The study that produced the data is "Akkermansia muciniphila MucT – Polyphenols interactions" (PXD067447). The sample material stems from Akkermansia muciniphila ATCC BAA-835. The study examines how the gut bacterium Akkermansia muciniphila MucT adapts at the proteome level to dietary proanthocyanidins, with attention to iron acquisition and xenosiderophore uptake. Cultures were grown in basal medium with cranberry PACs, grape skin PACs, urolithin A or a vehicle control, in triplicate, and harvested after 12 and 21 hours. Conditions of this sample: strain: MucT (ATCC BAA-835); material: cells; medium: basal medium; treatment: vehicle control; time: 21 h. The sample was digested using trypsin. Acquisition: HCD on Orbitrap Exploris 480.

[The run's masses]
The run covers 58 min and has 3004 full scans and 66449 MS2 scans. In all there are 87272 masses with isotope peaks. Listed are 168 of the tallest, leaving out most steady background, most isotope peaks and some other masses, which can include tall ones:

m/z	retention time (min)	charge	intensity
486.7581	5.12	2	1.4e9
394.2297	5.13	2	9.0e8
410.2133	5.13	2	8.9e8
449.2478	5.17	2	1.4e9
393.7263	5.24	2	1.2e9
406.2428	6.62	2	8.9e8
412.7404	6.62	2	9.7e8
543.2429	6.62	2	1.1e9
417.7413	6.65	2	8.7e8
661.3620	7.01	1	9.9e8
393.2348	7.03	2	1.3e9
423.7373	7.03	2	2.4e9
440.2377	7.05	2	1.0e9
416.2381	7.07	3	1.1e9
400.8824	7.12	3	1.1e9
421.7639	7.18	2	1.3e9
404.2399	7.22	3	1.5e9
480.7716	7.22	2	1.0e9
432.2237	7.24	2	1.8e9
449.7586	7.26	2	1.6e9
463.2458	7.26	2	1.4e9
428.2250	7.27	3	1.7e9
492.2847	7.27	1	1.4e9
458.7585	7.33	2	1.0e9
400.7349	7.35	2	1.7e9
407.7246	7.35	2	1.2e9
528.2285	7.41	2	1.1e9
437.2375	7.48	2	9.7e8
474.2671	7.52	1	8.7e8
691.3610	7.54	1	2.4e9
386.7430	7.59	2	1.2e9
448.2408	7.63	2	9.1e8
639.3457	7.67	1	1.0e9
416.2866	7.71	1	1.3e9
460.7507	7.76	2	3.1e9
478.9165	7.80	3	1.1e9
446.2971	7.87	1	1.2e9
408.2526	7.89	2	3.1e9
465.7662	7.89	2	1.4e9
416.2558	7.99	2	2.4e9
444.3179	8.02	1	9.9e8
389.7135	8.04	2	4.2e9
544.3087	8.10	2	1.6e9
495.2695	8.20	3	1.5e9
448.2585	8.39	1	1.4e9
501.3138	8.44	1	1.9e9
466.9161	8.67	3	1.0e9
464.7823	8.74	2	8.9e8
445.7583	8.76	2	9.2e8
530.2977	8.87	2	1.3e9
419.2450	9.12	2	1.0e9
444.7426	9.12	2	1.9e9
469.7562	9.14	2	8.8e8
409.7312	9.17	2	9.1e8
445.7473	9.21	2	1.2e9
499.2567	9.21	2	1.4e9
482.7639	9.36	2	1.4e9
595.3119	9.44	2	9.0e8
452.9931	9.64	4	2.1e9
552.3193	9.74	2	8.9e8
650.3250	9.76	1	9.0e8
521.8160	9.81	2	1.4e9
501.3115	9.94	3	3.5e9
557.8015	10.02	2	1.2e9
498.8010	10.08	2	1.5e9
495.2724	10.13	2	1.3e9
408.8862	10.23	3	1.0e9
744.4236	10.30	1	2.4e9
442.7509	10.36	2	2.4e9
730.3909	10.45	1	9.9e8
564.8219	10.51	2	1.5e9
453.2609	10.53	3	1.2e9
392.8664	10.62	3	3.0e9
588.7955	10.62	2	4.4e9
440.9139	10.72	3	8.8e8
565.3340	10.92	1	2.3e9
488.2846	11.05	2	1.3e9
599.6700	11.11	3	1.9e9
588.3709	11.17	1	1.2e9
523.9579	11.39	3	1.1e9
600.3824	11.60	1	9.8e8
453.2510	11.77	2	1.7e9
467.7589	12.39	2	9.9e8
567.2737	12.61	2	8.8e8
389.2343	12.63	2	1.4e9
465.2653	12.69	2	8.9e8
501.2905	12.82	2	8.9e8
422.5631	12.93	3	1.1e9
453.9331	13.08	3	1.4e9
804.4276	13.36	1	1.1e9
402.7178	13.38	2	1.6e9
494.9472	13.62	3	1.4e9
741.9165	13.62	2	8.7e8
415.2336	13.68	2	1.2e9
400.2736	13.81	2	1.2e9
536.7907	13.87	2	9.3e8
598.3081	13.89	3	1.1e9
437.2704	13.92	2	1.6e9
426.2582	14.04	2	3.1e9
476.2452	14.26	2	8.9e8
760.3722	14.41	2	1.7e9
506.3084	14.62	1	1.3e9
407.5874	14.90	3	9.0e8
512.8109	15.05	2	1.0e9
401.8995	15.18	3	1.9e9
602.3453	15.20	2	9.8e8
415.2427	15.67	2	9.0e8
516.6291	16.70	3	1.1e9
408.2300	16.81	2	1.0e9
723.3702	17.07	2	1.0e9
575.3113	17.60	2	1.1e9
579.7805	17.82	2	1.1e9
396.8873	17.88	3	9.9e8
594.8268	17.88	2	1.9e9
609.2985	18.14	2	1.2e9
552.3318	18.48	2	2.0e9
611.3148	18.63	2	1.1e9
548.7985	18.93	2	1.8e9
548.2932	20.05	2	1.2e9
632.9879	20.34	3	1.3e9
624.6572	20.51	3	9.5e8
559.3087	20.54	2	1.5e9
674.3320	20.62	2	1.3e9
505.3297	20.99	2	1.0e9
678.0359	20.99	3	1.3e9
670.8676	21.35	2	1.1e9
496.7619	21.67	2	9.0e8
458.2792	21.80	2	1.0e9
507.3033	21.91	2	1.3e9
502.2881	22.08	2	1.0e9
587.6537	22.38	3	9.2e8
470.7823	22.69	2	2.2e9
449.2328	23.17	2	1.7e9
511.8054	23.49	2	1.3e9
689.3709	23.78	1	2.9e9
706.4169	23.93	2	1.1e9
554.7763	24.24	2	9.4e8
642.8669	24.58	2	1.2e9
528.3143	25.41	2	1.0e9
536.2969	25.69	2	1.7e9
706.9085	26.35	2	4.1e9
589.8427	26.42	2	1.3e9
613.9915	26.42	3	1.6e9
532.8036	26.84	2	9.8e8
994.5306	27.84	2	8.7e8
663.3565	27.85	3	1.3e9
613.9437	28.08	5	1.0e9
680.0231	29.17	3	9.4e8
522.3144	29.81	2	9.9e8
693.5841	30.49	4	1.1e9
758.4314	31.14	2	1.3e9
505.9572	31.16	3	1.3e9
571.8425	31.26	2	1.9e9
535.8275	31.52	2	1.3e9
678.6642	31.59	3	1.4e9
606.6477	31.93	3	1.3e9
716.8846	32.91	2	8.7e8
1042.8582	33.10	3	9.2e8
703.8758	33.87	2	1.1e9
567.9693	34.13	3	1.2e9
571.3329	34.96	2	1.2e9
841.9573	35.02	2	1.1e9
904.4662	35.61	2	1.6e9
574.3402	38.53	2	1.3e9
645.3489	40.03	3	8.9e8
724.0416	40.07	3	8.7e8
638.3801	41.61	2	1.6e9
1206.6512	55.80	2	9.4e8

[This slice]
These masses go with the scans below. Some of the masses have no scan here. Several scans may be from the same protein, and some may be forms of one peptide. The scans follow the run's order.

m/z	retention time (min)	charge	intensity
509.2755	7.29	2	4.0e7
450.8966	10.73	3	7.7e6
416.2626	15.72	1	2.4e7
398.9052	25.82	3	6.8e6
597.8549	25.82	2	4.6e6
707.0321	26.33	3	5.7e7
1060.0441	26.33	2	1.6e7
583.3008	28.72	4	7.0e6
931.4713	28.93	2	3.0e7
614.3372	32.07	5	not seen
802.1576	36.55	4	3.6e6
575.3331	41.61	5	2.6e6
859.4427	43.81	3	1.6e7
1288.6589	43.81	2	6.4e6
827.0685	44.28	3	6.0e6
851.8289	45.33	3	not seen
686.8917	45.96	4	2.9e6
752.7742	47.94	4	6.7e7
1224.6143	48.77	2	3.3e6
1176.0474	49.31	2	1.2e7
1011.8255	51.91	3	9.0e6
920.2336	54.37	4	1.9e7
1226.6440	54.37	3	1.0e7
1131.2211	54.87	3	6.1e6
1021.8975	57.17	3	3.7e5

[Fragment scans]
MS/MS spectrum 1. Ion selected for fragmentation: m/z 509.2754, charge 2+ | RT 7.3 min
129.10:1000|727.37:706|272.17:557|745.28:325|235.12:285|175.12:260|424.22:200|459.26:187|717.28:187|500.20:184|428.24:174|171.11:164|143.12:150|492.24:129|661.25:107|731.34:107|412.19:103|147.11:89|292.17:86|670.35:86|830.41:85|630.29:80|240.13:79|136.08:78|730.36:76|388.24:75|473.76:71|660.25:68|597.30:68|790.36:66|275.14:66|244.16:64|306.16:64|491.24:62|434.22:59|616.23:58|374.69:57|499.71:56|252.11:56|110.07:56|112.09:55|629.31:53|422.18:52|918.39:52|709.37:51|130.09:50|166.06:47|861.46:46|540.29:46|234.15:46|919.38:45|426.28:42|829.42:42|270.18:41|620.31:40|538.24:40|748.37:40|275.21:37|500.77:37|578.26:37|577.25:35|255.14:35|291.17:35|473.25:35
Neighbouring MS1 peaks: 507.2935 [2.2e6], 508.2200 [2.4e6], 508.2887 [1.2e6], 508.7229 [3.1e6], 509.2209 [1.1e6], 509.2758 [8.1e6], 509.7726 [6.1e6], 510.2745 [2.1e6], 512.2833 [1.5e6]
What each peak is: 175.12 = y1 +R | 388.24 = y3 +GR | 748.37 = y7 | 374.69 = y7 2+ | 424.22 = y8 2+ +V | 473.76 = y9 2+ +V | 171.11 = b2 +AV | 270.18 = b3 +V | 629.31 = y6-H2O | 630.29 = y6-NH3 | 730.36 = y7-H2O | 731.34 = y7-NH3 | 829.42 = y8-H2O | 830.41 = y8-NH3 | 143.12 = a2 | 112.09 = immonium R-NH3
Peptide: AVVTGSDGRR
Certainty: confident, 99%
Source protein: HlyC/CorC family transporter (Amuc_0555, B2UP23)

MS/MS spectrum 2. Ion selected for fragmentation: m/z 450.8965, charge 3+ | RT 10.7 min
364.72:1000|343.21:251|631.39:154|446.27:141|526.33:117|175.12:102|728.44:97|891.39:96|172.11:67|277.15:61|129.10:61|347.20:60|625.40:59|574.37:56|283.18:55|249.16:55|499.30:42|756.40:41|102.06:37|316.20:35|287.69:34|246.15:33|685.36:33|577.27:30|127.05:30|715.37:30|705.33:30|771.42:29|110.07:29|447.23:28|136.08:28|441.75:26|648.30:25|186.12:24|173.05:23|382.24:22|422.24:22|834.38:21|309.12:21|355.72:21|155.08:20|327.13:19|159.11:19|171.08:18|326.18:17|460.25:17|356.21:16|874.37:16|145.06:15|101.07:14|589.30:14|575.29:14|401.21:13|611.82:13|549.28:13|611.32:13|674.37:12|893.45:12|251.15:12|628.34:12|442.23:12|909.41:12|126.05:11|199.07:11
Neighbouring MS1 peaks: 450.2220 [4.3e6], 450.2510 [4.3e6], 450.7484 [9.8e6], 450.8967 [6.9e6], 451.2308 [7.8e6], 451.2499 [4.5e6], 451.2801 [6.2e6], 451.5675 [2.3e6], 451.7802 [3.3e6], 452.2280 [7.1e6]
What each peak is: 175.12 = y1 +R | 246.15 = y2 +A | 343.21 = y3 +P | 172.11 = y3 2+ | 499.30 = y5 +GV | 628.34 = y6 +E | 685.36 = y7 +G | 756.40 = y8 +A | 447.23 = y9 2+ +H | 611.32 = y12 2+ +SQL | 909.41 = b9 | 326.18 = y3-NH3 | 199.07 = b2-H2O | 327.13 = b3-H2O | 577.27 = b5-H2O | 648.30 = b6-H2O | 705.33 = b7-H2O | 834.38 = b8-H2O | 891.39 = b9-H2O | 102.06 = a1 | 101.07 = immonium Q | 110.07 = immonium H | 611.82 = y12 2+ isotope
Peptide: ESQLHAGEGVPAR
Certainty: confident, 99%
Source protein: HlyC/CorC family transporter (Amuc_0555, B2UP23)

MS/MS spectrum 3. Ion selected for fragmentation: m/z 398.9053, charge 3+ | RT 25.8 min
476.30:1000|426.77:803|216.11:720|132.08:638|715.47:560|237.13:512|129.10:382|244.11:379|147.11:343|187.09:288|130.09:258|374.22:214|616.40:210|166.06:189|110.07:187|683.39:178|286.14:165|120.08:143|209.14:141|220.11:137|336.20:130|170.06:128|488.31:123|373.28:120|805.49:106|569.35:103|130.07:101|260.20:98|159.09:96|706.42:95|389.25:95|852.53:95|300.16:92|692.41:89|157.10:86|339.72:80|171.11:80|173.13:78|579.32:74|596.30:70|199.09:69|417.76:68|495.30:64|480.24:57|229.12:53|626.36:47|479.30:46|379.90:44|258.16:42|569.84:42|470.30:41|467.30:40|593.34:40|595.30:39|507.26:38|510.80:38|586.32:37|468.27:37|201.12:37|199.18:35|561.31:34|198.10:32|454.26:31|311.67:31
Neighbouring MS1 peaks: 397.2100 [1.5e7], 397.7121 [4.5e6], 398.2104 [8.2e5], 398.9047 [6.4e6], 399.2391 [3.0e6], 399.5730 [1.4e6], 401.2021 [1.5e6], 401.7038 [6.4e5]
What each peak is: 147.11 = y1 +K | 260.20 = y2 +L | 373.28 = y3 +L | 488.31 = y4 +D | 616.40 = y5 +K | 715.47 = y6 +V | 852.53 = y7 +H | 426.77 = y7 2+ | 476.30 = y8 2+ +V | 379.90 = y9 3+ +W | 244.11 = b2 +GW | 480.24 = b4 +VH | 129.10 = y1-H2O | 130.09 = y1-NH3 | 470.30 = y4-H2O | 417.76 = y7-H2O 2+ | 467.30 = y8-H2O 2+ | 216.11 = a2 | 201.12 = int(DL-CO) | 209.14 = int(VH-CO) | 229.12 = int(DL) | 237.13 = int(VH) | 336.20 = int(VHV) | 110.07 = immonium H | 159.09 = immonium W
Peptide: GWVHVKDLLK
Certainty: confident, 99%
Source protein: HlyC/CorC family transporter (Amuc_0555, B2UP23)

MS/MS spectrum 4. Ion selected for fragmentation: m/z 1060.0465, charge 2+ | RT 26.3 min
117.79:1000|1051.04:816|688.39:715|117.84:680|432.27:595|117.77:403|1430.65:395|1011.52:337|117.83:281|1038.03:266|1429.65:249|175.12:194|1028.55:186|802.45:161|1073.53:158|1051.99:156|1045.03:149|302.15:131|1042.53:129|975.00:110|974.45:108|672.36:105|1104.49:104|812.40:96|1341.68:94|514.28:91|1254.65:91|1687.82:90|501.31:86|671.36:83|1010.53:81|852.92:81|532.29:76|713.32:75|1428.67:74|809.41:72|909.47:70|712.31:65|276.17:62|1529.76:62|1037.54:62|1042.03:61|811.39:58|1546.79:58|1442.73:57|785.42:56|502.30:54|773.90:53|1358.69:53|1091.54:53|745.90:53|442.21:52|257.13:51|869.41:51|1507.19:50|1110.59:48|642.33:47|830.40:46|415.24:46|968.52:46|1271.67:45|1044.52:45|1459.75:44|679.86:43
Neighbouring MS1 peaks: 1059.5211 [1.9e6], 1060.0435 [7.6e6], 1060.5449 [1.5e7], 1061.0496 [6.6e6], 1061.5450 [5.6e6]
What each peak is: 175.12 = y1 +R | 276.17 = y2 +T | 432.27 = y3 +R | 802.45 = y7 | 1028.55 = y9 +PE | 1271.67 = y12 +GSV | 1358.69 = y13 +S | 679.86 = y13 2+ | 1459.75 = y14 +T | 1546.79 = y15 +S | 773.90 = y15 2+ | 809.41 = y16 2+ +A | 852.92 = y17 2+ +S | 909.47 = y18 2+ +L | 975.00 = y19 2+ +M | 1010.53 = y20 2+ +A | 302.15 = b3 +VAM | 415.24 = b4 +L | 1091.54 = b12 | 1687.82 = b18 | 671.36 = y6-H2O | 785.42 = y7-NH3 | 1011.52 = y9-NH3 | 1110.59 = y10-NH3 | 1254.65 = y12-NH3 | 1341.68 = y13-NH3 | 1442.73 = y14-NH3 | 1529.76 = y15-NH3 | 642.33 = b7-H2O | 830.40 = b9-H2O | 974.45 = b11-H2O | 1073.53 = b12-H2O | 1051.04 = precursor-H2O 2+
Peptide: VAMLSASTSGSVPELAADRTR
Certainty: confident, 99%
Source protein: Phosphate acetyltransferase (Amuc_1428, B2UKX7)

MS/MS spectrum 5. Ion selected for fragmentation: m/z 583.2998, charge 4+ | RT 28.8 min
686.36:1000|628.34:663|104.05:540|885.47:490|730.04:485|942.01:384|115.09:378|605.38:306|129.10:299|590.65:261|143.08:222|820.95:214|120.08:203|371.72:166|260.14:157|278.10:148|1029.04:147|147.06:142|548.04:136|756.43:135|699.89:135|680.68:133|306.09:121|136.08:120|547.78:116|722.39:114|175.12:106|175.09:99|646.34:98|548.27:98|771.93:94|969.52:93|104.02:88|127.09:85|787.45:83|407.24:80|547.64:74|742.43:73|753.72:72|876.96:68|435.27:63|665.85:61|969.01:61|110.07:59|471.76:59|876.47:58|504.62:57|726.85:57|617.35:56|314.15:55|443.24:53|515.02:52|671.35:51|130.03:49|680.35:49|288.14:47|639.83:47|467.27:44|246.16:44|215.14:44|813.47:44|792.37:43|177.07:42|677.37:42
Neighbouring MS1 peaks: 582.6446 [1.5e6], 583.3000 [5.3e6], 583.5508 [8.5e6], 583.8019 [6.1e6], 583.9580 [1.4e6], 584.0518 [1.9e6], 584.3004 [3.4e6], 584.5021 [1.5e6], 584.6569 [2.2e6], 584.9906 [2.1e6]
What each peak is: none
Peptide: unidentified

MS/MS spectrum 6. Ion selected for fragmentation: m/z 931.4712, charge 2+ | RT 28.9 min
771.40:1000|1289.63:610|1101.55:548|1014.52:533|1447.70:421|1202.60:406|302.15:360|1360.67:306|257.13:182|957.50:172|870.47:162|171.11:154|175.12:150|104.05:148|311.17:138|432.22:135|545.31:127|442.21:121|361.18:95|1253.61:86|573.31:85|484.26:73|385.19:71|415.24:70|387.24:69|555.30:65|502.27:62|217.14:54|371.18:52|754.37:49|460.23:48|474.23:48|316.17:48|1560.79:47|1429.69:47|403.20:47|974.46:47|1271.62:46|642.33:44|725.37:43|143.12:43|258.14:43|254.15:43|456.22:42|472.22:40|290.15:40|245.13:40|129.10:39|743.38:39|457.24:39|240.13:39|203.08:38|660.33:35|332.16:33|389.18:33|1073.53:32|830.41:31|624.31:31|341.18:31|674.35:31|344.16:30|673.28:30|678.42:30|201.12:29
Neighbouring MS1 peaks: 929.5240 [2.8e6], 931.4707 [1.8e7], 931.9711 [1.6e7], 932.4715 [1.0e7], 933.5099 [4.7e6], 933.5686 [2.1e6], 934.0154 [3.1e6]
Against scan 4, the neutral mass is about 257.15 Da lighter. Shared peaks include that scan's b3, b4 and y1. Shifted by that mass: that scan's y7 to 545.31 (y5 here), y9 to 771.40 (y7 here), y12 to 1014.52 (y10 here), y13 to 1101.55 (y11 here), y14 to 1202.60 (y12 here).
What each peak is: 175.12 = y1 +R | 290.15 = y2 +D | 361.18 = y3 +A | 432.22 = y4 +A | 545.31 = y5 +L | 674.35 = y6 +E | 771.40 = y7 +P | 870.47 = y8 +V | 957.50 = y9 +S | 1014.52 = y10 +G | 1101.55 = y11 +S | 1202.60 = y12 +T | 1289.63 = y13 +S | 1360.67 = y14 +A | 1447.70 = y15 +S | 1560.79 = y16 +L | 171.11 = b2 +VA | 302.15 = b3 +M | 415.24 = b4 +L | 502.27 = b5 +S | 573.31 = b6 +A | 344.16 = y3-NH3 | 754.37 = y7-NH3 | 1271.62 = y13-H2O | 1429.69 = y15-H2O | 484.26 = b5-H2O | 555.30 = b6-H2O | 642.33 = b7-H2O | 743.38 = b8-H2O | 830.41 = b9-H2O | 974.46 = b11-H2O | 1073.53 = b12-H2O | 143.12 = a2 | 387.24 = a4 | 201.12 = int(LS) | 203.08 = int(AM) | 217.14 = int(ML-CO) | 245.13 = int(ML) | 316.17 = int(AML) | 332.16 = int(MLS) | 341.18 = int(GSVP) | 403.20 = int(AMLS) | 104.05 = immonium M
Peptide: VAMLSASTSGSVPELAADR
Certainty: confident, 99%
Source protein: Phosphate acetyltransferase (Amuc_1428, B2UKX7)

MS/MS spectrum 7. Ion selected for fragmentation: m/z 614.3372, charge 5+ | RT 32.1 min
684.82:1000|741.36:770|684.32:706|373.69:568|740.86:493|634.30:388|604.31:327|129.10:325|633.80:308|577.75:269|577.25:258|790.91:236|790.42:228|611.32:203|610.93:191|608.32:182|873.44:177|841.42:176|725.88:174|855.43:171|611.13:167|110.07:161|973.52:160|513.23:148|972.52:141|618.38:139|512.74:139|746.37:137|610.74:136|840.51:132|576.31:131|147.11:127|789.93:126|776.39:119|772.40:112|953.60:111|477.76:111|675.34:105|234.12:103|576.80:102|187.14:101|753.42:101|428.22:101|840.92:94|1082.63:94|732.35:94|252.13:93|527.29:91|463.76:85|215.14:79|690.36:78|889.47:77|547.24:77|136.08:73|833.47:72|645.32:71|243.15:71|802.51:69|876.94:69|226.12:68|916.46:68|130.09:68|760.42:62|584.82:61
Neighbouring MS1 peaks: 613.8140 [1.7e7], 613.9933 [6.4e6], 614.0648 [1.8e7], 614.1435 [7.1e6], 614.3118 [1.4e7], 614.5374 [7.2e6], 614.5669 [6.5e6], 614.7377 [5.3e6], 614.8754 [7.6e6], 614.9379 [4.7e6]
What each peak is: 147.11 = y1 +K | 187.14 = y3 2+ +LL | 833.47 = y14 2+ | 576.80 = b10 2+ | 645.32 = b11 2+ +H | 873.44 = b15 2+ | 129.10 = y1-H2O | 130.09 = y1-NH3 | 610.74 = precursor-H2O 5+ | 610.93 = precursor-NH3 5+ | 110.07 = immonium H | 611.13 = precursor-NH3 5+ isotope
Peptide: HTRFPLVEGDHLDEVKGWVHVKDLLK
Certainty: tentative, 60%
Close rivals: none of these - tentative, 40%
Source protein: HlyC/CorC family transporter (Amuc_0555, B2UP23), if the peptide is right
Apparently also in the isolation window: NKFDVPATVLTIEYDPNRTCR [z=4] - 243.15 = b2 | 604.31 = b5 | 746.37 = y6 | 772.40 = b7 | 972.52 = b9

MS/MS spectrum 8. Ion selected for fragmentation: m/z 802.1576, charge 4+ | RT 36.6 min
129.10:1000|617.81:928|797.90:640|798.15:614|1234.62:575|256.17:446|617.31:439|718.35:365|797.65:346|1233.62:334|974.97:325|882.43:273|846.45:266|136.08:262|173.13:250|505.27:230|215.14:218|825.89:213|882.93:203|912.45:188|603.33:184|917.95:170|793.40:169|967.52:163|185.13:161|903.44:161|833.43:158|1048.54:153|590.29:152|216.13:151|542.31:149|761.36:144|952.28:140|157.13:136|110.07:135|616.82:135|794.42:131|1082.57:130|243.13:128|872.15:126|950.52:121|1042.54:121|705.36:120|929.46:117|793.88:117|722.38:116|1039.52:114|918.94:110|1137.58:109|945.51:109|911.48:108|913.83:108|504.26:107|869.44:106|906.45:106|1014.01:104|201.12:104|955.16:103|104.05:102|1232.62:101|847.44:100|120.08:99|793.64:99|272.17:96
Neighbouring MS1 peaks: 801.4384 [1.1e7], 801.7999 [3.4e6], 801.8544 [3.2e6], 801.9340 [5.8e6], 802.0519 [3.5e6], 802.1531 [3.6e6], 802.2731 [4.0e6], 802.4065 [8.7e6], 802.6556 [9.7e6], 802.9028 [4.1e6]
What each peak is: 272.17 = y2 +PR | 504.26 = y4 +MT | 603.33 = y5 +V | 718.35 = y6 +D | 846.45 = y7 +K | 945.51 = y8 +V | 1048.54 = y9 +C | 590.29 = y10 2+ +M | 761.36 = y13 2+ +LND | 825.89 = y14 2+ +E | 882.43 = y15 2+ +L | 917.95 = y16 2+ +A | 974.97 = y17 2+ +N | 869.44 = y23 3+ | 243.13 = b2 +EL | 929.46 = b8 | 1042.54 = b9 +I | 1014.01 = b18 2+ | 215.14 = a2 | 797.65 = precursor-H2O 4+ | 797.90 = precursor-NH3 4+ | 104.05 = immonium M | 798.15 = precursor-NH3 4+ isotope
Peptide: ELTKQEAEISKNALELNDMCVKDVMTPR
Certainty: confident, 99%
Source protein: HlyC/CorC family transporter (Amuc_0555, B2UP23)

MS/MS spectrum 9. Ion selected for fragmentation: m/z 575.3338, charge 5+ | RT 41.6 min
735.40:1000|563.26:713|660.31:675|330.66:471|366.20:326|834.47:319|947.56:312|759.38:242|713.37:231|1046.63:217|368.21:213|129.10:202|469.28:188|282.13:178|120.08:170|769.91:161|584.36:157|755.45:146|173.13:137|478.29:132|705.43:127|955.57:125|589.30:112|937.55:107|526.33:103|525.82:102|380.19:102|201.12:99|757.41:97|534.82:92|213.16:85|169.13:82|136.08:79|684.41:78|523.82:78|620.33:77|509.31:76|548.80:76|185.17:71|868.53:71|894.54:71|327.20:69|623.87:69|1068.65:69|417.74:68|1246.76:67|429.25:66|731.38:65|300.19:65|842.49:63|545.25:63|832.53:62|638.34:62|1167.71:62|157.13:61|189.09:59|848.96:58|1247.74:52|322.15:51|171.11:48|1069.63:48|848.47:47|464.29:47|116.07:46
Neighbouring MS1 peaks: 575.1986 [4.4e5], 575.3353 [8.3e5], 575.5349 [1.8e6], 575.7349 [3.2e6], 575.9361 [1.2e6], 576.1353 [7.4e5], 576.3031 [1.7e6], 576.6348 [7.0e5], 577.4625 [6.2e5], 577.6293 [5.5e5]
What each peak is: 509.31 = y4 | 638.34 = y5 +E | 735.40 = y6 +P | 368.21 = y6 2+ | 834.47 = y7 +V | 417.74 = y7 2+ | 947.56 = y8 +L | 1046.63 = y9 +V | 523.82 = y9 2+ | 1246.76 = y11 +SI | 623.87 = y11 2+ | 894.54 = y16 2+ | 705.43 = y19 3+ +PTK | 563.26 = b4 | 282.13 = b4 2+ | 660.31 = b5 +P | 330.66 = b5 2+ | 759.38 = b6 +V | 380.19 = b6 2+ | 757.41 = b13 2+ | 1069.63 = b19 2+ | 129.10 = y1-H2O | 545.25 = b4-H2O | 322.15 = b5-NH3 2+ | 848.47 = b15-H2O 2+ | 848.96 = b15-NH3 2+ | 731.38 = a6 | 173.13 = int(IS-CO) | 185.17 = int(IV-CO) | 201.12 = int(IS) | 213.16 = int(IV) | 300.19 = int(SIV) | 327.20 = int(PTK) | 429.25 = int(PLFA) | 589.30 = int(PEFSK) | 684.41 = int(PTKPLF) | 120.08 = immonium F | 136.08 = immonium Y
Peptide: YRQDPVPTKPLFAISIVLVPEFSKK
Certainty: confident, 99%
Source protein: Phosphate acetyltransferase (Amuc_1428, B2UKX7)

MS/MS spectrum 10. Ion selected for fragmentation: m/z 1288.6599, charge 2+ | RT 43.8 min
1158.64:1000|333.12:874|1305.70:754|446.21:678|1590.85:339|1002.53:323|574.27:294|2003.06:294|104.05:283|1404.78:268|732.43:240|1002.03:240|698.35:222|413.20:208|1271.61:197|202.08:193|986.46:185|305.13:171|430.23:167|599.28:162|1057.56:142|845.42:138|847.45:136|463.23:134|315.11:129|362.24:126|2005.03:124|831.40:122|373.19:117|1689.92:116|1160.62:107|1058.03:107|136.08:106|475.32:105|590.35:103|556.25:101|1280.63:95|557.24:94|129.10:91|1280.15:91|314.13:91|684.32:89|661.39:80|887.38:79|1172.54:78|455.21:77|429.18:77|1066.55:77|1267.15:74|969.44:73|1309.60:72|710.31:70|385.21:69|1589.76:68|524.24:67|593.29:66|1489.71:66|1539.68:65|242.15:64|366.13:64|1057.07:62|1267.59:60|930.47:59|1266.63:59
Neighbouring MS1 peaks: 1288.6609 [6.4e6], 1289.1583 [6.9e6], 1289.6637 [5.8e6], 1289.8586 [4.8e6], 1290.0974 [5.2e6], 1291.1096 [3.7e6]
What each peak is: 362.24 = y3 +SKK | 475.32 = y4 +I | 590.35 = y5 +D | 661.39 = y6 +A | 732.43 = y7 +A | 847.45 = y8 +D | 1158.64 = y11 +PTL | 1305.70 = y12 +F | 1404.78 = y13 +V | 1590.85 = y14 +W | 1689.92 = y15 +V | 2003.06 = y18 +PSE | 1002.03 = y18 2+ | 202.08 = b2 +NS | 333.12 = b3 +M | 446.21 = b4 +L | 574.27 = b5 +Q | 887.38 = b8 +PSE | 986.46 = b9 +V | 1172.54 = b10 +W | 1271.61 = b11 +V | 129.10 = y1-H2O | 315.11 = b3-H2O | 429.18 = b4-NH3 | 556.25 = b5-H2O | 557.24 = b5-NH3 | 969.44 = b9-NH3 | 305.13 = a3 | 1280.15 = precursor-NH3 2+ | 242.15 = int(LQ) | 314.13 = int(PSE) | 373.19 = int(MLQ) | 413.20 = int(PSEV) | 599.28 = int(PSEVW) | 698.35 = int(PSEVWV) | 104.05 = immonium M | 1002.53 = y18 2+ isotope
Peptide: NSMLQPSEVWVFPTLDAADISKK
Certainty: confident, 99%
Source protein: Phosphate acetyltransferase (Amuc_1428, B2UKX7)

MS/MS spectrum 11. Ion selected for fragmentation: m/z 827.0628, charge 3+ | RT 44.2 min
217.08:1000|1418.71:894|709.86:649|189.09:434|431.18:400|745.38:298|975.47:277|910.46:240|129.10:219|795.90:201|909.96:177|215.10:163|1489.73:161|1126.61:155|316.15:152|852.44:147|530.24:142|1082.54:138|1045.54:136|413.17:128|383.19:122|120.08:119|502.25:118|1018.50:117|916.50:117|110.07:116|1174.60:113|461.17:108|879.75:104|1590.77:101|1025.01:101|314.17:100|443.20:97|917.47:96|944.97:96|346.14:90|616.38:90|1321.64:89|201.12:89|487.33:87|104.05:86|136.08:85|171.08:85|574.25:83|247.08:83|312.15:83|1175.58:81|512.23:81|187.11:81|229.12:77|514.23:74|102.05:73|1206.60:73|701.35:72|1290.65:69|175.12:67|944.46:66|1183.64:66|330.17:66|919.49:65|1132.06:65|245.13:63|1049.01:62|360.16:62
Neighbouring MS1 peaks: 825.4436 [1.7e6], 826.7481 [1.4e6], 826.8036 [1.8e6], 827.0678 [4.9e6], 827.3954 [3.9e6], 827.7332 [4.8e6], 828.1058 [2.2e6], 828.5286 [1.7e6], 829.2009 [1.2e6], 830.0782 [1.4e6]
What each peak is: 487.33 = y4 | 616.38 = y5 +E | 916.50 = y7 +NW | 1045.54 = y8 +E | 1174.60 = y9 +E | 1321.64 = y10 +F | 1418.71 = y11 +P | 709.86 = y11 2+ | 1489.73 = y12 +A | 745.38 = y12 2+ | 1590.77 = y13 +T | 795.90 = y13 2+ | 852.44 = y14 2+ +L | 909.96 = y15 2+ +D | 975.47 = y16 2+ +M | 1025.01 = y17 2+ +V | 1082.54 = y18 2+ +D | 1132.06 = y19 2+ +V | 217.08 = b2 +SE | 316.15 = b3 +V | 431.18 = b4 +D | 530.24 = b5 +V | 129.10 = y1-H2O | 701.35 = y11-NH3 2+ | 413.17 = b4-H2O | 512.23 = b5-H2O | 189.09 = a2 | 502.25 = a5 | 187.11 = int(VD-CO) | 201.12 = int(EV-CO) | 215.10 = int(VD) | 229.12 = int(EV) | 245.13 = int(PF) | 247.08 = int(MD) | 312.15 = int(DLT-H2O) | 314.17 = int(VDV) | 330.17 = int(DLT) | 346.14 = int(DVM) | 360.16 = int(MDL) | 461.17 = int(DVMD) | 102.05 = immonium E | 104.05 = immonium M | 120.08 = immonium F | 910.46 = y15 2+ isotope
Peptide: SEVDVMDLTAPFEENWELARK
Certainty: confident, 99%
Source protein: HlyC/CorC family transporter (Amuc_0555, B2UP23)

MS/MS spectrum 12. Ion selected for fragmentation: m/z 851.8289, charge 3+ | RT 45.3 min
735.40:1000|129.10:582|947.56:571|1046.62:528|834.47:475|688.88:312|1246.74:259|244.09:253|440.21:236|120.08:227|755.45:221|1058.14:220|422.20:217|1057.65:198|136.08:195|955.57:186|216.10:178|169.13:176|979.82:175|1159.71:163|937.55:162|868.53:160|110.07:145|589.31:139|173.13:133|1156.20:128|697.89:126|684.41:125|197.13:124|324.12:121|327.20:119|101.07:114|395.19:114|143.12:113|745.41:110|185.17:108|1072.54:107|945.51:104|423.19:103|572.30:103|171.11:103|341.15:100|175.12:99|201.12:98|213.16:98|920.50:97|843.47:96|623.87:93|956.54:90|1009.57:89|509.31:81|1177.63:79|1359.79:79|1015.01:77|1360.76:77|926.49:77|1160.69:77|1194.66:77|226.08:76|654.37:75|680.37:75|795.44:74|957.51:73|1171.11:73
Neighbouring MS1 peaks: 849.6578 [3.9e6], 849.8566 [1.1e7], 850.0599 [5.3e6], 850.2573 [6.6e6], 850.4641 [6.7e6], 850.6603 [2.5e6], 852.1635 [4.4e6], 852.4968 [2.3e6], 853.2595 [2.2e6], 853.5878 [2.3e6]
Against scan 9, this peptide measures about 319.17 Da lighter. Recurring here: that scan's y4, y6, y7, y8, y9, y11 and y11 2+. Moved by the same mass: scan 9's b4 to 244.09 (b2 here), b5 to 341.15 (b3 here), b6 to 440.21 (b4 here).
What each peak is: 509.31 = y4 | 735.40 = y6 +PE | 834.47 = y7 +V | 947.56 = y8 +L | 1046.62 = y9 +V | 1159.71 = y10 +I | 1246.74 = y11 +S | 623.87 = y11 2+ | 244.09 = b2 +QD | 341.15 = b3 +P | 440.21 = b4 +V | 1194.66 = b11 | 654.37 = b12 2+ +I | 697.89 = b13 2+ +S | 129.10 = y1-H2O | 226.08 = b2-H2O | 324.12 = b3-NH3 | 422.20 = b4-H2O | 423.19 = b4-NH3 | 1177.63 = b11-NH3 | 688.88 = b13-H2O 2+ | 795.44 = b15-NH3 2+ | 101.07 = a1 | 216.10 = a2 | 169.13 = int(PV-CO) | 173.13 = int(IS-CO) | 185.17 = int(IV-CO) | 197.13 = int(PV) | 201.12 = int(IS) | 213.16 = int(IV) | 327.20 = int(PTK) | 684.41 = int(PTKPLF) | 120.08 = immonium F
Peptide: QDPVPTKPLFAISIVLVPEFSKK
Certainty: confident, 99%
Source protein: Phosphate acetyltransferase (Amuc_1428, B2UKX7)

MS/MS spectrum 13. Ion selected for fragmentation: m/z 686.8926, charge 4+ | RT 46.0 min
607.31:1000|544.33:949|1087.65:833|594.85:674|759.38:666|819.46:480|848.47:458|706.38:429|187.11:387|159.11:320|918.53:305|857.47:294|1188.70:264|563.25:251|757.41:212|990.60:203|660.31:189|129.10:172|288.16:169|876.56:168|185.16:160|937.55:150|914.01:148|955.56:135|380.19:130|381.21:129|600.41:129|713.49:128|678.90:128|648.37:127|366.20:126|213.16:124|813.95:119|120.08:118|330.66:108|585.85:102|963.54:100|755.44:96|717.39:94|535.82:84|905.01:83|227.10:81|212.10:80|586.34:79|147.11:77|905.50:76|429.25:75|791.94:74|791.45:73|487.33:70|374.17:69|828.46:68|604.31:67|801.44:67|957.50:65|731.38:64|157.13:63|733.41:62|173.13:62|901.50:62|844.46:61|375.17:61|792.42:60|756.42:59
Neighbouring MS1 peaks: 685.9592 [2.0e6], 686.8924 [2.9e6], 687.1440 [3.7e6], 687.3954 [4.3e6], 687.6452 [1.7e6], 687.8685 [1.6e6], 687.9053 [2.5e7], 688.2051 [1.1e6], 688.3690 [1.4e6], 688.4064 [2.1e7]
Relative to scan 9, this peptide measures about 128.09 Da lighter. The peaks in common include that scan's b4, b5, b5 2+, b6, b6 2+ and b13 2+. Moved by the same mass: scan 9's y4 to 381.21 (y3 here), y6 to 607.31 (y5 here), y7 to 706.38 (y6 here), y8 to 819.46 (y7 here), y9 to 918.53 (y8 here).
What each peak is: 147.11 = y1 +K | 381.21 = y3 +FS | 607.31 = y5 +PE | 706.38 = y6 +V | 819.46 = y7 +L | 918.53 = y8 +V | 563.25 = b4 | 660.31 = b5 +P | 330.66 = b5 2+ | 759.38 = b6 +V | 380.19 = b6 2+ | 757.41 = b13 2+ | 813.95 = b14 2+ +I | 857.47 = b15 2+ +S | 914.01 = b16 2+ +I | 963.54 = b17 2+ +V | 129.10 = y1-H2O | 901.50 = y8-NH3 | 848.47 = b15-H2O 2+ | 905.01 = b16-H2O 2+ | 905.50 = b16-NH3 2+ | 731.38 = a6 | 185.16 = int(IV-CO) | 213.16 = int(IV) | 227.10 = int(PE) | 374.17 = int(PEF) | 429.25 = int(PLFA) | 120.08 = immonium F
Peptide: YRQDPVPTKPLFAISIVLVPEFSK
Certainty: confident, 99%
Source protein: Phosphate acetyltransferase (Amuc_1428, B2UKX7)

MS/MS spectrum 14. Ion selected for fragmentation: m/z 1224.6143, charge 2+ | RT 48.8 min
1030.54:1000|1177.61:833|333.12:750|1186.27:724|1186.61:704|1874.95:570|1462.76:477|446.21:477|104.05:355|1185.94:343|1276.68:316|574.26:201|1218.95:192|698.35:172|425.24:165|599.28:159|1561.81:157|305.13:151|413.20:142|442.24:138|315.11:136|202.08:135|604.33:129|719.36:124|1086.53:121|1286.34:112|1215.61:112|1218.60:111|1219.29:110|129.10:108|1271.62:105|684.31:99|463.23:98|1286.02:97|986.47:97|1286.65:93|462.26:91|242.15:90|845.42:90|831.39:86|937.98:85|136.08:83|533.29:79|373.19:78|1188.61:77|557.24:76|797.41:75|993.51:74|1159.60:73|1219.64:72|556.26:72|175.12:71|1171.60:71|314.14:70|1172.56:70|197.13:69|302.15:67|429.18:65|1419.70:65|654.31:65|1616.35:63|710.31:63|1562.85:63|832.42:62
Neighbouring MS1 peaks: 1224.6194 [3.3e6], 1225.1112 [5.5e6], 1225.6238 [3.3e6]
Relative to scan 10, this peptide measures about 128.09 Da lighter. Recurring here: scan 10's b2, b3, b4, b5, b9 and b11. Shifted by that mass: that scan's y5 to 462.26 (y4 here), y6 to 533.29 (y5 here), y7 to 604.33 (y6 here), y8 to 719.36 (y7 here), y11 to 1030.54 (y10 here).
What each peak is: 462.26 = y4 | 533.29 = y5 +A | 604.33 = y6 +A | 719.36 = y7 +D | 1030.54 = y10 +PTL | 1177.61 = y11 +F | 1276.68 = y12 +V | 1462.76 = y13 +W | 1561.81 = y14 +V | 1874.95 = y17 +PSE | 937.98 = y17 2+ | 202.08 = b2 +NS | 333.12 = b3 +M | 446.21 = b4 +L | 574.26 = b5 +Q | 986.47 = b9 | 1271.62 = b11 +WV | 129.10 = y1-H2O | 1159.60 = y11-H2O | 315.11 = b3-H2O | 429.18 = b4-NH3 | 556.26 = b5-H2O | 557.24 = b5-NH3 | 305.13 = a3 | 1215.61 = precursor-H2O 2+ | 242.15 = int(LQ) | 314.14 = int(PSE) | 373.19 = int(MLQ) | 413.20 = int(PSEV) | 599.28 = int(PSEVW) | 698.35 = int(PSEVWV) | 104.05 = immonium M
Peptide: NSMLQPSEVWVFPTLDAADISK
Certainty: confident, 99%
Source protein: Phosphate acetyltransferase (Amuc_1428, B2UKX7)

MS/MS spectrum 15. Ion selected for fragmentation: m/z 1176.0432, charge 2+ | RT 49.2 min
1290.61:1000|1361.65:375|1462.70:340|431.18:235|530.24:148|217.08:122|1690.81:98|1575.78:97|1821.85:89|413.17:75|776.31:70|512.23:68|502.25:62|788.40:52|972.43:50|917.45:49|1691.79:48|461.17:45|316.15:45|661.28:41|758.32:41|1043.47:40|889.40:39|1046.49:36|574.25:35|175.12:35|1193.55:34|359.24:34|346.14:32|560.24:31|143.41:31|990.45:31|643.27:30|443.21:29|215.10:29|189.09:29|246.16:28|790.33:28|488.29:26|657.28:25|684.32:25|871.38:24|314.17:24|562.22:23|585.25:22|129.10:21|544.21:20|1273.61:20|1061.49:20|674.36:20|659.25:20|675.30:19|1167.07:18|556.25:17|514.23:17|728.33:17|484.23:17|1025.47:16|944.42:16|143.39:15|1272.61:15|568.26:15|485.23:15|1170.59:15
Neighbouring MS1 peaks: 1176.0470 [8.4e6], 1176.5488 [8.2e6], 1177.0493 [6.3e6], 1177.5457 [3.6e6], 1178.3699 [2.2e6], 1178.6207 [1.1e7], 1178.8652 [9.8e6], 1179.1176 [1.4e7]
Compared with scan 11, this peptide measures about 128.09 Da lighter. The peaks in common include that scan's b2, b3, b4 and b5. Moved by the same mass: scan 11's y4 to 359.24 (y3 here), y5 to 488.29 (y4 here), y7 to 788.40 (y6 here), y8 to 917.45 (y7 here), y9 to 1046.49 (y8 here).
What each peak is: 175.12 = y1 +R | 246.16 = y2 +A | 359.24 = y3 +L | 488.29 = y4 +E | 674.36 = y5 +W | 788.40 = y6 +N | 917.45 = y7 +E | 1046.49 = y8 +E | 1193.55 = y9 +F | 1290.61 = y10 +P | 1361.65 = y11 +A | 1462.70 = y12 +T | 1575.78 = y13 +L | 1690.81 = y14 +D | 1821.85 = y15 +M | 217.08 = b2 +SE | 316.15 = b3 +V | 431.18 = b4 +D | 530.24 = b5 +V | 661.28 = b6 +M | 776.31 = b7 +D | 889.40 = b8 +L | 990.45 = b9 +T | 1061.49 = b10 +A | 1272.61 = y10-H2O | 413.17 = b4-H2O | 512.23 = b5-H2O | 643.27 = b6-H2O | 871.38 = b8-H2O | 972.43 = b9-H2O | 1043.47 = b10-H2O | 189.09 = a2 | 502.25 = a5 | 215.10 = int(VD) | 314.17 = int(VDV) | 346.14 = int(DVM) | 461.17 = int(DVMD) | 1273.61 = y10-H2O isotope
Peptide: SEVDVMDLTAPFEENWELAR
Certainty: confident, 99%
Source protein: HlyC/CorC family transporter (Amuc_0555, B2UP23)

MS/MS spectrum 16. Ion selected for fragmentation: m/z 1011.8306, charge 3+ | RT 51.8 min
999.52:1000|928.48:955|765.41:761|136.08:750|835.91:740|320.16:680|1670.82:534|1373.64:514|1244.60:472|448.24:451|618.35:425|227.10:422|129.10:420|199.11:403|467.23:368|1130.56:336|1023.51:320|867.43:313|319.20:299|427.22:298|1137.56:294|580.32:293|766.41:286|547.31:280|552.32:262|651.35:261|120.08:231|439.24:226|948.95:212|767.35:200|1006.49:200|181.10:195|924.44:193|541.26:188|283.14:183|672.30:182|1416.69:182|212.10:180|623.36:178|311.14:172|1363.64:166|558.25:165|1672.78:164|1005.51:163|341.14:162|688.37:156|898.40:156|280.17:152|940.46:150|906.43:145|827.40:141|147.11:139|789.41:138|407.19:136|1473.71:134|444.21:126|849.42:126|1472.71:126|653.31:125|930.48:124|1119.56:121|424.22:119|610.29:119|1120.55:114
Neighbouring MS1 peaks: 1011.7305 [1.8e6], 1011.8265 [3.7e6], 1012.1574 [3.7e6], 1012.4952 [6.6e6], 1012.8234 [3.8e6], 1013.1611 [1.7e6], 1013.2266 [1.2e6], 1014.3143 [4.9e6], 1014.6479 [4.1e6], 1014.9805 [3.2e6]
What each peak is: 147.11 = y1 +K | 319.20 = y3 +TA | 448.24 = y4 +E | 547.31 = y5 +V | 618.35 = y6 +A | 765.41 = y7 +F | 928.48 = y8 +Y | 999.52 = y9 +A | 1130.56 = y10 +M | 1244.60 = y11 +N | 1373.64 = y12 +E | 1472.71 = y13 +V | 1670.82 = y15 +PT | 835.91 = y15 2+ | 948.95 = y17 2+ +PE | 320.16 = b3 +GVY | 467.23 = b4 +F | 580.32 = b5 +L | 651.35 = b6 +A | 867.43 = b8 +DT | 924.44 = b9 +G | 1023.51 = b10 +V | 1137.56 = b11 +N | 1363.64 = b13 +PE | 827.40 = y15-NH3 2+ | 849.42 = b8-H2O | 906.43 = b9-H2O | 1005.51 = b10-H2O | 129.10 = a2 | 439.24 = a4 | 552.32 = a5 | 181.10 = int(PT-H2O) | 199.11 = int(PT) | 212.10 = int(NP) | 227.10 = int(PE) | 283.14 = int(YF-CO) | 311.14 = int(YF) | 341.14 = int(NPE) | 424.22 = int(YFL) | 427.22 = int(EPTV) | 444.21 = int(TVEN) | 541.26 = int(PTVEN) | 653.31 = int(PEPTVE) | 672.30 = int(PTVENM) | 120.08 = immonium F | 136.08 = immonium Y | 1473.71 = y13 isotope
Peptide: GVYFLADTGVNPEPTVENMAYFAVETAK
Certainty: fairly confident, 90%
Source protein: Phosphate acetyltransferase (Amuc_1428, B2UKX7)

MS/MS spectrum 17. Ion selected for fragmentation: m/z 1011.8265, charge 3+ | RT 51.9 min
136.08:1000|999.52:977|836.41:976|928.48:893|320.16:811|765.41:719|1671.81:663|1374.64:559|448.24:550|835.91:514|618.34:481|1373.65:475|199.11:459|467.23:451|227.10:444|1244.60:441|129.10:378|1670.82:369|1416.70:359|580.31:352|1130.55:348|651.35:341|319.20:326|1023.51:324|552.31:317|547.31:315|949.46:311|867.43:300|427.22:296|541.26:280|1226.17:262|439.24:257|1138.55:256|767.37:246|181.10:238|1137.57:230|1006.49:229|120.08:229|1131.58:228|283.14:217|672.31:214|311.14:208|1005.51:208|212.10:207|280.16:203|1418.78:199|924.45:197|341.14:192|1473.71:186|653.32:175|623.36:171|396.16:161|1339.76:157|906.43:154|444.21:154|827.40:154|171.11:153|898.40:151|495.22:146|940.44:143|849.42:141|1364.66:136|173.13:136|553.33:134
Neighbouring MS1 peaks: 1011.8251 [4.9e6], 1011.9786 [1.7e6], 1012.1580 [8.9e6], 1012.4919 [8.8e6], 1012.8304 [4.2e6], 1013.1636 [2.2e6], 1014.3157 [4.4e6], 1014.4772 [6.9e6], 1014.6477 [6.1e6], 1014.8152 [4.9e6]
Same precursor as scan 16 and at about the same time. Shared peaks include that scan's y7, y8, y9, y10, y11, y12, y15 and y15 2+.
What each peak is: 319.20 = y3 +TAK | 448.24 = y4 +E | 547.31 = y5 +V | 618.34 = y6 +A | 765.41 = y7 +F | 928.48 = y8 +Y | 999.52 = y9 +A | 1130.55 = y10 +M | 1244.60 = y11 +N | 1373.65 = y12 +E | 1670.82 = y15 +PTV | 835.91 = y15 2+ | 320.16 = b3 +GVY | 467.23 = b4 +F | 580.31 = b5 +L | 651.35 = b6 +A | 867.43 = b8 +DT | 924.45 = b9 +G | 1023.51 = b10 +V | 1137.57 = b11 +N | 827.40 = y15-NH3 2+ | 940.44 = y17-NH3 2+ | 849.42 = b8-H2O | 906.43 = b9-H2O | 1005.51 = b10-H2O | 129.10 = a2 | 439.24 = a4 | 552.31 = a5 | 623.36 = a6 | 171.11 = int(AV) | 181.10 = int(PT-H2O) | 199.11 = int(PT) | 212.10 = int(NP) | 227.10 = int(PE) | 283.14 = int(YF-CO) | 311.14 = int(YF) | 341.14 = int(NPE) | 427.22 = int(EPTV) | 444.21 = int(TVEN) | 541.26 = int(PTVEN) | 653.32 = int(PEPTVE) | 120.08 = immonium F | 136.08 = immonium Y | 836.41 = y15 2+ isotope | 1374.64 = y12 isotope
Peptide: GVYFLADTGVNPEPTVENMAYFAVETAK
Certainty: confident, 99%
Source protein: Phosphate acetyltransferase (Amuc_1428, B2UKX7)

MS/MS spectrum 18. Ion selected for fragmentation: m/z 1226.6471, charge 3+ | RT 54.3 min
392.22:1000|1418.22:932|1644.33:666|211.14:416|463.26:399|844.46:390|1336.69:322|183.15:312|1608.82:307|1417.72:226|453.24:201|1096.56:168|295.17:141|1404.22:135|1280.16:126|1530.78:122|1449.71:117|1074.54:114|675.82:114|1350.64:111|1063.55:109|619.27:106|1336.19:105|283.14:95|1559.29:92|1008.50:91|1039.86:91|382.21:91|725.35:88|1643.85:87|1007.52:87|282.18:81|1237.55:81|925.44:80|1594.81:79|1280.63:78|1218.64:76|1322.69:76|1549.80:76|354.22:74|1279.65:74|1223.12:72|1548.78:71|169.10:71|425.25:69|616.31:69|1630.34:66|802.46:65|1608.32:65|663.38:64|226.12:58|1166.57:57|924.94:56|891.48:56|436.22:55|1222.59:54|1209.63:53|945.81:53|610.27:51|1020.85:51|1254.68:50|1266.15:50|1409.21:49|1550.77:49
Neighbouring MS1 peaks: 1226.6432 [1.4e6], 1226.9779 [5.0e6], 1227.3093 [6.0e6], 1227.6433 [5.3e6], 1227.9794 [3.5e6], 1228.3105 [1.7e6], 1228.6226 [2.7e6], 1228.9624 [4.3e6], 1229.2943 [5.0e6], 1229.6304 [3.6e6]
What each peak is: 295.17 = y2 +LY | 392.22 = y3 +P | 463.26 = y4 +A | 844.46 = y8 | 1007.52 = y9 +Y | 1237.55 = b11 | 619.27 = b11 2+ | 1350.64 = b12 +L | 675.82 = b12 2+ | 1449.71 = b13 +V | 725.35 = b13 2+ | 1548.78 = b14 +V | 924.94 = b17 2+ +GNE | 1223.12 = b22 2+ | 1279.65 = b23 2+ +L | 1336.19 = b24 2+ +L | 1417.72 = b25 2+ +Y | 1608.32 = b29 2+ | 1643.85 = b30 2+ +A | 610.27 = b11-H2O 2+ | 1530.78 = b14-H2O | 1008.50 = b19-NH3 2+ | 1409.21 = b25-NH3 2+ | 1549.80 = b28-H2O 2+ | 282.18 = int(APL) | 283.14 = int(PQG) | 382.21 = int(PQGV) | 453.24 = int(PQGVA) | 925.44 = b17 2+ isotope | 1336.69 = b24 2+ isotope
Peptide: LTDEDRMFGTALVVGNEAIKFHLLYPQGVAPLY
Certainty: fairly confident, 90%
Source protein: Phosphate acetyltransferase (Amuc_1428, B2UKX7)

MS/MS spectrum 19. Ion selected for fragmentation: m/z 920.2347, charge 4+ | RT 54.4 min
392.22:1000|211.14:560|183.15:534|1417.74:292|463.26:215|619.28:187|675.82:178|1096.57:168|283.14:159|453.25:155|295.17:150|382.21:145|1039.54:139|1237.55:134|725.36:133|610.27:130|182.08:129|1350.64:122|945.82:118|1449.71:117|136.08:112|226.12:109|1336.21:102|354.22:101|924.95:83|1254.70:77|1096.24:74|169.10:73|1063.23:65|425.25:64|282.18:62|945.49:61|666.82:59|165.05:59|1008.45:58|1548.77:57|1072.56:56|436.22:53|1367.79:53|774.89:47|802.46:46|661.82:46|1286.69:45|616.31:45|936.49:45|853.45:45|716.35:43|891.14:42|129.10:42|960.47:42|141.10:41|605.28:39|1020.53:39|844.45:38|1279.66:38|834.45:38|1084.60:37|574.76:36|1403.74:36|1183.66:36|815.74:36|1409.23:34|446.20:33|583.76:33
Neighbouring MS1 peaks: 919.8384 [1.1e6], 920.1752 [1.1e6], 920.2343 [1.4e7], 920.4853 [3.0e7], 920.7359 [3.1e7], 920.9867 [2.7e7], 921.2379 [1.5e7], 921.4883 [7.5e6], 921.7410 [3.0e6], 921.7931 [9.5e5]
Same neutral mass as scan 18, at another charge and at about the same time. The peaks in common include that scan's b17 2+, b23 2+, b24 2+, b25 2+, y2, y3, y4 and y8.
What each peak is: 182.08 = y1 +Y | 295.17 = y2 +L | 392.22 = y3 +P | 463.26 = y4 +A | 844.45 = y8 | 1008.45 = b8 | 583.76 = b10 2+ +GT | 1237.55 = b11 +A | 619.28 = b11 2+ | 1350.64 = b12 +L | 675.82 = b12 2+ | 1449.71 = b13 +V | 725.36 = b13 2+ | 1548.77 = b14 +V | 774.89 = b14 2+ | 924.95 = b17 2+ +GNE | 960.47 = b18 2+ +A | 815.74 = b22 3+ | 1279.66 = b23 2+ +L | 853.45 = b23 3+ | 1336.21 = b24 2+ +L | 891.14 = b24 3+ | 1417.74 = b25 2+ +Y | 945.49 = b25 3+ | 1020.53 = b27 3+ +PQ | 1039.54 = b28 3+ +G | 1072.56 = b29 3+ +V | 1096.24 = b30 3+ +A | 574.76 = b10-H2O 2+ | 610.27 = b11-H2O 2+ | 666.82 = b12-H2O 2+ | 716.35 = b13-H2O 2+ | 1409.23 = b25-NH3 2+ | 141.10 = int(AP-CO) | 169.10 = int(AP) | 183.15 = int(PL-CO) | 211.14 = int(PL) | 226.12 = int(PQ) | 282.18 = int(APL) | 283.14 = int(PQG) | 382.21 = int(PQGV) | 446.20 = int(YPQG) | 453.25 = int(PQGVA) | 136.08 = immonium Y | 945.82 = b25 3+ isotope | 1096.57 = b30 3+ isotope
Peptide: LTDEDRMFGTALVVGNEAIKFHLLYPQGVAPLY
Certainty: confident, 99%
Source protein: Phosphate acetyltransferase (Amuc_1428, B2UKX7)

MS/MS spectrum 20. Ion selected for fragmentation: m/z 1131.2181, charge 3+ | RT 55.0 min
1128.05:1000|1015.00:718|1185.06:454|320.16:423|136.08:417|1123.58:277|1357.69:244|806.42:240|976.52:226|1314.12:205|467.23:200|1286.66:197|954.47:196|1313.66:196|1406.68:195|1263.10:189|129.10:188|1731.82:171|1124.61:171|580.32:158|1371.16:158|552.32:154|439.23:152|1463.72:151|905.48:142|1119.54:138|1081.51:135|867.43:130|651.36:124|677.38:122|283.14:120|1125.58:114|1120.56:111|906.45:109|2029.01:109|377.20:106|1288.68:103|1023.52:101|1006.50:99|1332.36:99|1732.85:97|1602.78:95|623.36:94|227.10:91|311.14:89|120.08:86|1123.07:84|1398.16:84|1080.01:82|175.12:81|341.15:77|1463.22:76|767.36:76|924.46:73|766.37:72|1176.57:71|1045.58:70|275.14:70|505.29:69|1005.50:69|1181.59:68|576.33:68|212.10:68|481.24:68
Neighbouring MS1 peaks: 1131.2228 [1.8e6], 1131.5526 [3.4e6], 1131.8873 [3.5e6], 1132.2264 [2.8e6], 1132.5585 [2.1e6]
Against scan 16, this peptide measures about 358.16 Da heavier. The peaks in common include that scan's b3, b4, b5, b6, b8, b9 and b10. Moved by the same mass: scan 16's y4 to 806.42 (y7 here), y5 to 905.48 (y8 here), y6 to 976.52 (y9 here), y7 to 1123.58 (y10 here), y8 to 1286.66 (y11 here).
What each peak is: 175.12 = y1 +R | 377.20 = y3 +MA | 505.29 = y4 +K | 576.33 = y5 +A | 677.38 = y6 +T | 806.42 = y7 +E | 905.48 = y8 +V | 976.52 = y9 +A | 1123.58 = y10 +F | 1286.66 = y11 +Y | 1357.69 = y12 +A | 1602.78 = y14 +NM | 1731.82 = y15 +E | 2029.01 = y18 +PTV | 1015.00 = y18 2+ | 1128.05 = y20 2+ +PE | 1185.06 = y21 2+ +N | 1263.10 = y23 2+ +GV | 1313.66 = y24 2+ +T | 1371.16 = y25 2+ +D | 1406.68 = y26 2+ +A | 1463.22 = y27 2+ +L | 320.16 = b3 +GVY | 467.23 = b4 +F | 580.32 = b5 +L | 651.36 = b6 +A | 766.37 = b7 +D | 867.43 = b8 +T | 924.46 = b9 +G | 1023.52 = b10 +V | 1006.50 = y18-NH3 2+ | 1176.57 = y21-NH3 2+ | 1398.16 = y26-NH3 2+ | 906.45 = b9-H2O | 1005.50 = b10-H2O | 1119.54 = b11-H2O | 129.10 = a2 | 439.23 = a4 | 552.32 = a5 | 623.36 = a6 | 212.10 = int(NP) | 227.10 = int(PE) | 283.14 = int(YF-CO) | 311.14 = int(YF) | 341.15 = int(NPE) | 481.24 = int(YFAV) | 120.08 = immonium F | 136.08 = immonium Y | 1463.72 = y27 2+ isotope
Peptide: GVYFLADTGVNPEPTVENMAYFAVETAKMAR
Certainty: confident, 99%
Source protein: Phosphate acetyltransferase (Amuc_1428, B2UKX7)

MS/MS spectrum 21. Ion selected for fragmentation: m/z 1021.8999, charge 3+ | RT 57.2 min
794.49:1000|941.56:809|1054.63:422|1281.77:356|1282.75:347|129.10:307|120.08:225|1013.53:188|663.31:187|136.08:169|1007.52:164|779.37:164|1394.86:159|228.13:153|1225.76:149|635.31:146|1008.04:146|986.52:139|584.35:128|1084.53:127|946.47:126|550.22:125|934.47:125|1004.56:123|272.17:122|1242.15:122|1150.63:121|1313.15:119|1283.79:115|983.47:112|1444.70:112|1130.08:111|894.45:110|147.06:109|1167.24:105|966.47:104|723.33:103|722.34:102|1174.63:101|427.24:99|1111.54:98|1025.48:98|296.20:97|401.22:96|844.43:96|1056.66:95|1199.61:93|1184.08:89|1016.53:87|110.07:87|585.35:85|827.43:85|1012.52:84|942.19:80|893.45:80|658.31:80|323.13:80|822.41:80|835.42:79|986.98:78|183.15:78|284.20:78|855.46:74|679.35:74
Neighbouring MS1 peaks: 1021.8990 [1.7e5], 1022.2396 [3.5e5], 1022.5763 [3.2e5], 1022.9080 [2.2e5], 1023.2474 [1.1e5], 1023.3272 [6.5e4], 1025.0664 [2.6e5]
What each peak is: 272.17 = y2 +PR | 584.35 = y5 +AQL | 794.49 = y7 +PI | 941.56 = y8 +F | 1054.63 = y9 +L | 1281.77 = y12 +GGL | 1394.86 = y13 +L | 401.22 = b3 +LLC(+71.04) | 663.31 = b5 +MM | 946.47 = b8 +PSV | 635.31 = a5 | 228.13 = int(LGG) | 284.20 = int(GLI) | 550.22 = int(LC(+71.04)MM) | 120.08 = immonium F | 136.08 = immonium Y
Peptide: LLC(+71.04)MMPSVYNYGLILGGLLFPIAQLPR
Certainty: doubtful, 20%
Close rivals: LIC(+71.04)MMPSVYNYGLILGGLLFPIAQLPR - doubtful, 20%; none of these - tentative, 60%
Mass alone cannot separate the I and L versions.
Source protein: Phosphate acetyltransferase (Amuc_1428, B2UKX7), if the peptide is right

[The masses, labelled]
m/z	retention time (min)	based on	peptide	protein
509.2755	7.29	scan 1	AVVTGSDGRR	HlyC/CorC family transporter (B2UP23)
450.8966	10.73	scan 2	ESQLHAGEGVPAR	HlyC/CorC family transporter (B2UP23)
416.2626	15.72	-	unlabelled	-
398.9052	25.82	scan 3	GWVHVKDLLK	HlyC/CorC family transporter (B2UP23)
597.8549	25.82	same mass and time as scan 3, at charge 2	GWVHVKDLLK	HlyC/CorC family transporter (B2UP23)
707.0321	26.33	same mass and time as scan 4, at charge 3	VAMLSASTSGSVPELAADRTR	Phosphate acetyltransferase (B2UKX7)
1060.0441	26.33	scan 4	VAMLSASTSGSVPELAADRTR	Phosphate acetyltransferase (B2UKX7)
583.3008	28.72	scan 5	unlabelled	-
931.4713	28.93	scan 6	VAMLSASTSGSVPELAADR	Phosphate acetyltransferase (B2UKX7)
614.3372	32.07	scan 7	HTRFPLVEGDHLDEVKGWVHVKDLLK (uncertain)	HlyC/CorC family transporter (B2UP23), if the peptide is right
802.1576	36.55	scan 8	ELTKQEAEISKNALELNDMCVKDVMTPR	HlyC/CorC family transporter (B2UP23)
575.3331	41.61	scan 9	YRQDPVPTKPLFAISIVLVPEFSKK	Phosphate acetyltransferase (B2UKX7)
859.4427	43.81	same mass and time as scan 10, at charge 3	NSMLQPSEVWVFPTLDAADISKK	Phosphate acetyltransferase (B2UKX7)
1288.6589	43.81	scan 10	NSMLQPSEVWVFPTLDAADISKK	Phosphate acetyltransferase (B2UKX7)
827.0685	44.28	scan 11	SEVDVMDLTAPFEENWELARK	HlyC/CorC family transporter (B2UP23)
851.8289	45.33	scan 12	QDPVPTKPLFAISIVLVPEFSKK	Phosphate acetyltransferase (B2UKX7)
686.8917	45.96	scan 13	YRQDPVPTKPLFAISIVLVPEFSK	Phosphate acetyltransferase (B2UKX7)
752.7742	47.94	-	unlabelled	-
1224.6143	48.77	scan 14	NSMLQPSEVWVFPTLDAADISK	Phosphate acetyltransferase (B2UKX7)
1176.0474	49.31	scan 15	SEVDVMDLTAPFEENWELAR	HlyC/CorC family transporter (B2UP23)
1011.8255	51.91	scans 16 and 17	GVYFLADTGVNPEPTVENMAYFAVETAK	Phosphate acetyltransferase (B2UKX7)
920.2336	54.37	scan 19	LTDEDRMFGTALVVGNEAIKFHLLYPQGVAPLY	Phosphate acetyltransferase (B2UKX7)
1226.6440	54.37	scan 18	LTDEDRMFGTALVVGNEAIKFHLLYPQGVAPLY	Phosphate acetyltransferase (B2UKX7)
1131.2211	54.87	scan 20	GVYFLADTGVNPEPTVENMAYFAVETAKMAR	Phosphate acetyltransferase (B2UKX7)
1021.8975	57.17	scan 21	LLC(+71.04)MMPSVYNYGLILGGLLFPIAQLPR (only a guess)	Phosphate acetyltransferase (B2UKX7), if the peptide is right

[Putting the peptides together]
- Scans 1, 2, 3, 8, 11 and 15: 6 peptides of HlyC/CorC family transporter (Amuc_0555, B2UP23). These scans cover residues 30-42, 202-250, 269-278 and 418-427 of its 443 residues. Scan 7 may belong here too.
- Scans 4, 6, 9, 10, 12, 13, 14, 16, 17, 18, 19 and 20: 10 peptides of Phosphate acetyltransferase (Amuc_1428, B2UKX7). These scans cover residues 150-174, 179-209, 218-238, 281-303 and 331-363 of its 363 residues. Scan 21 may belong here too.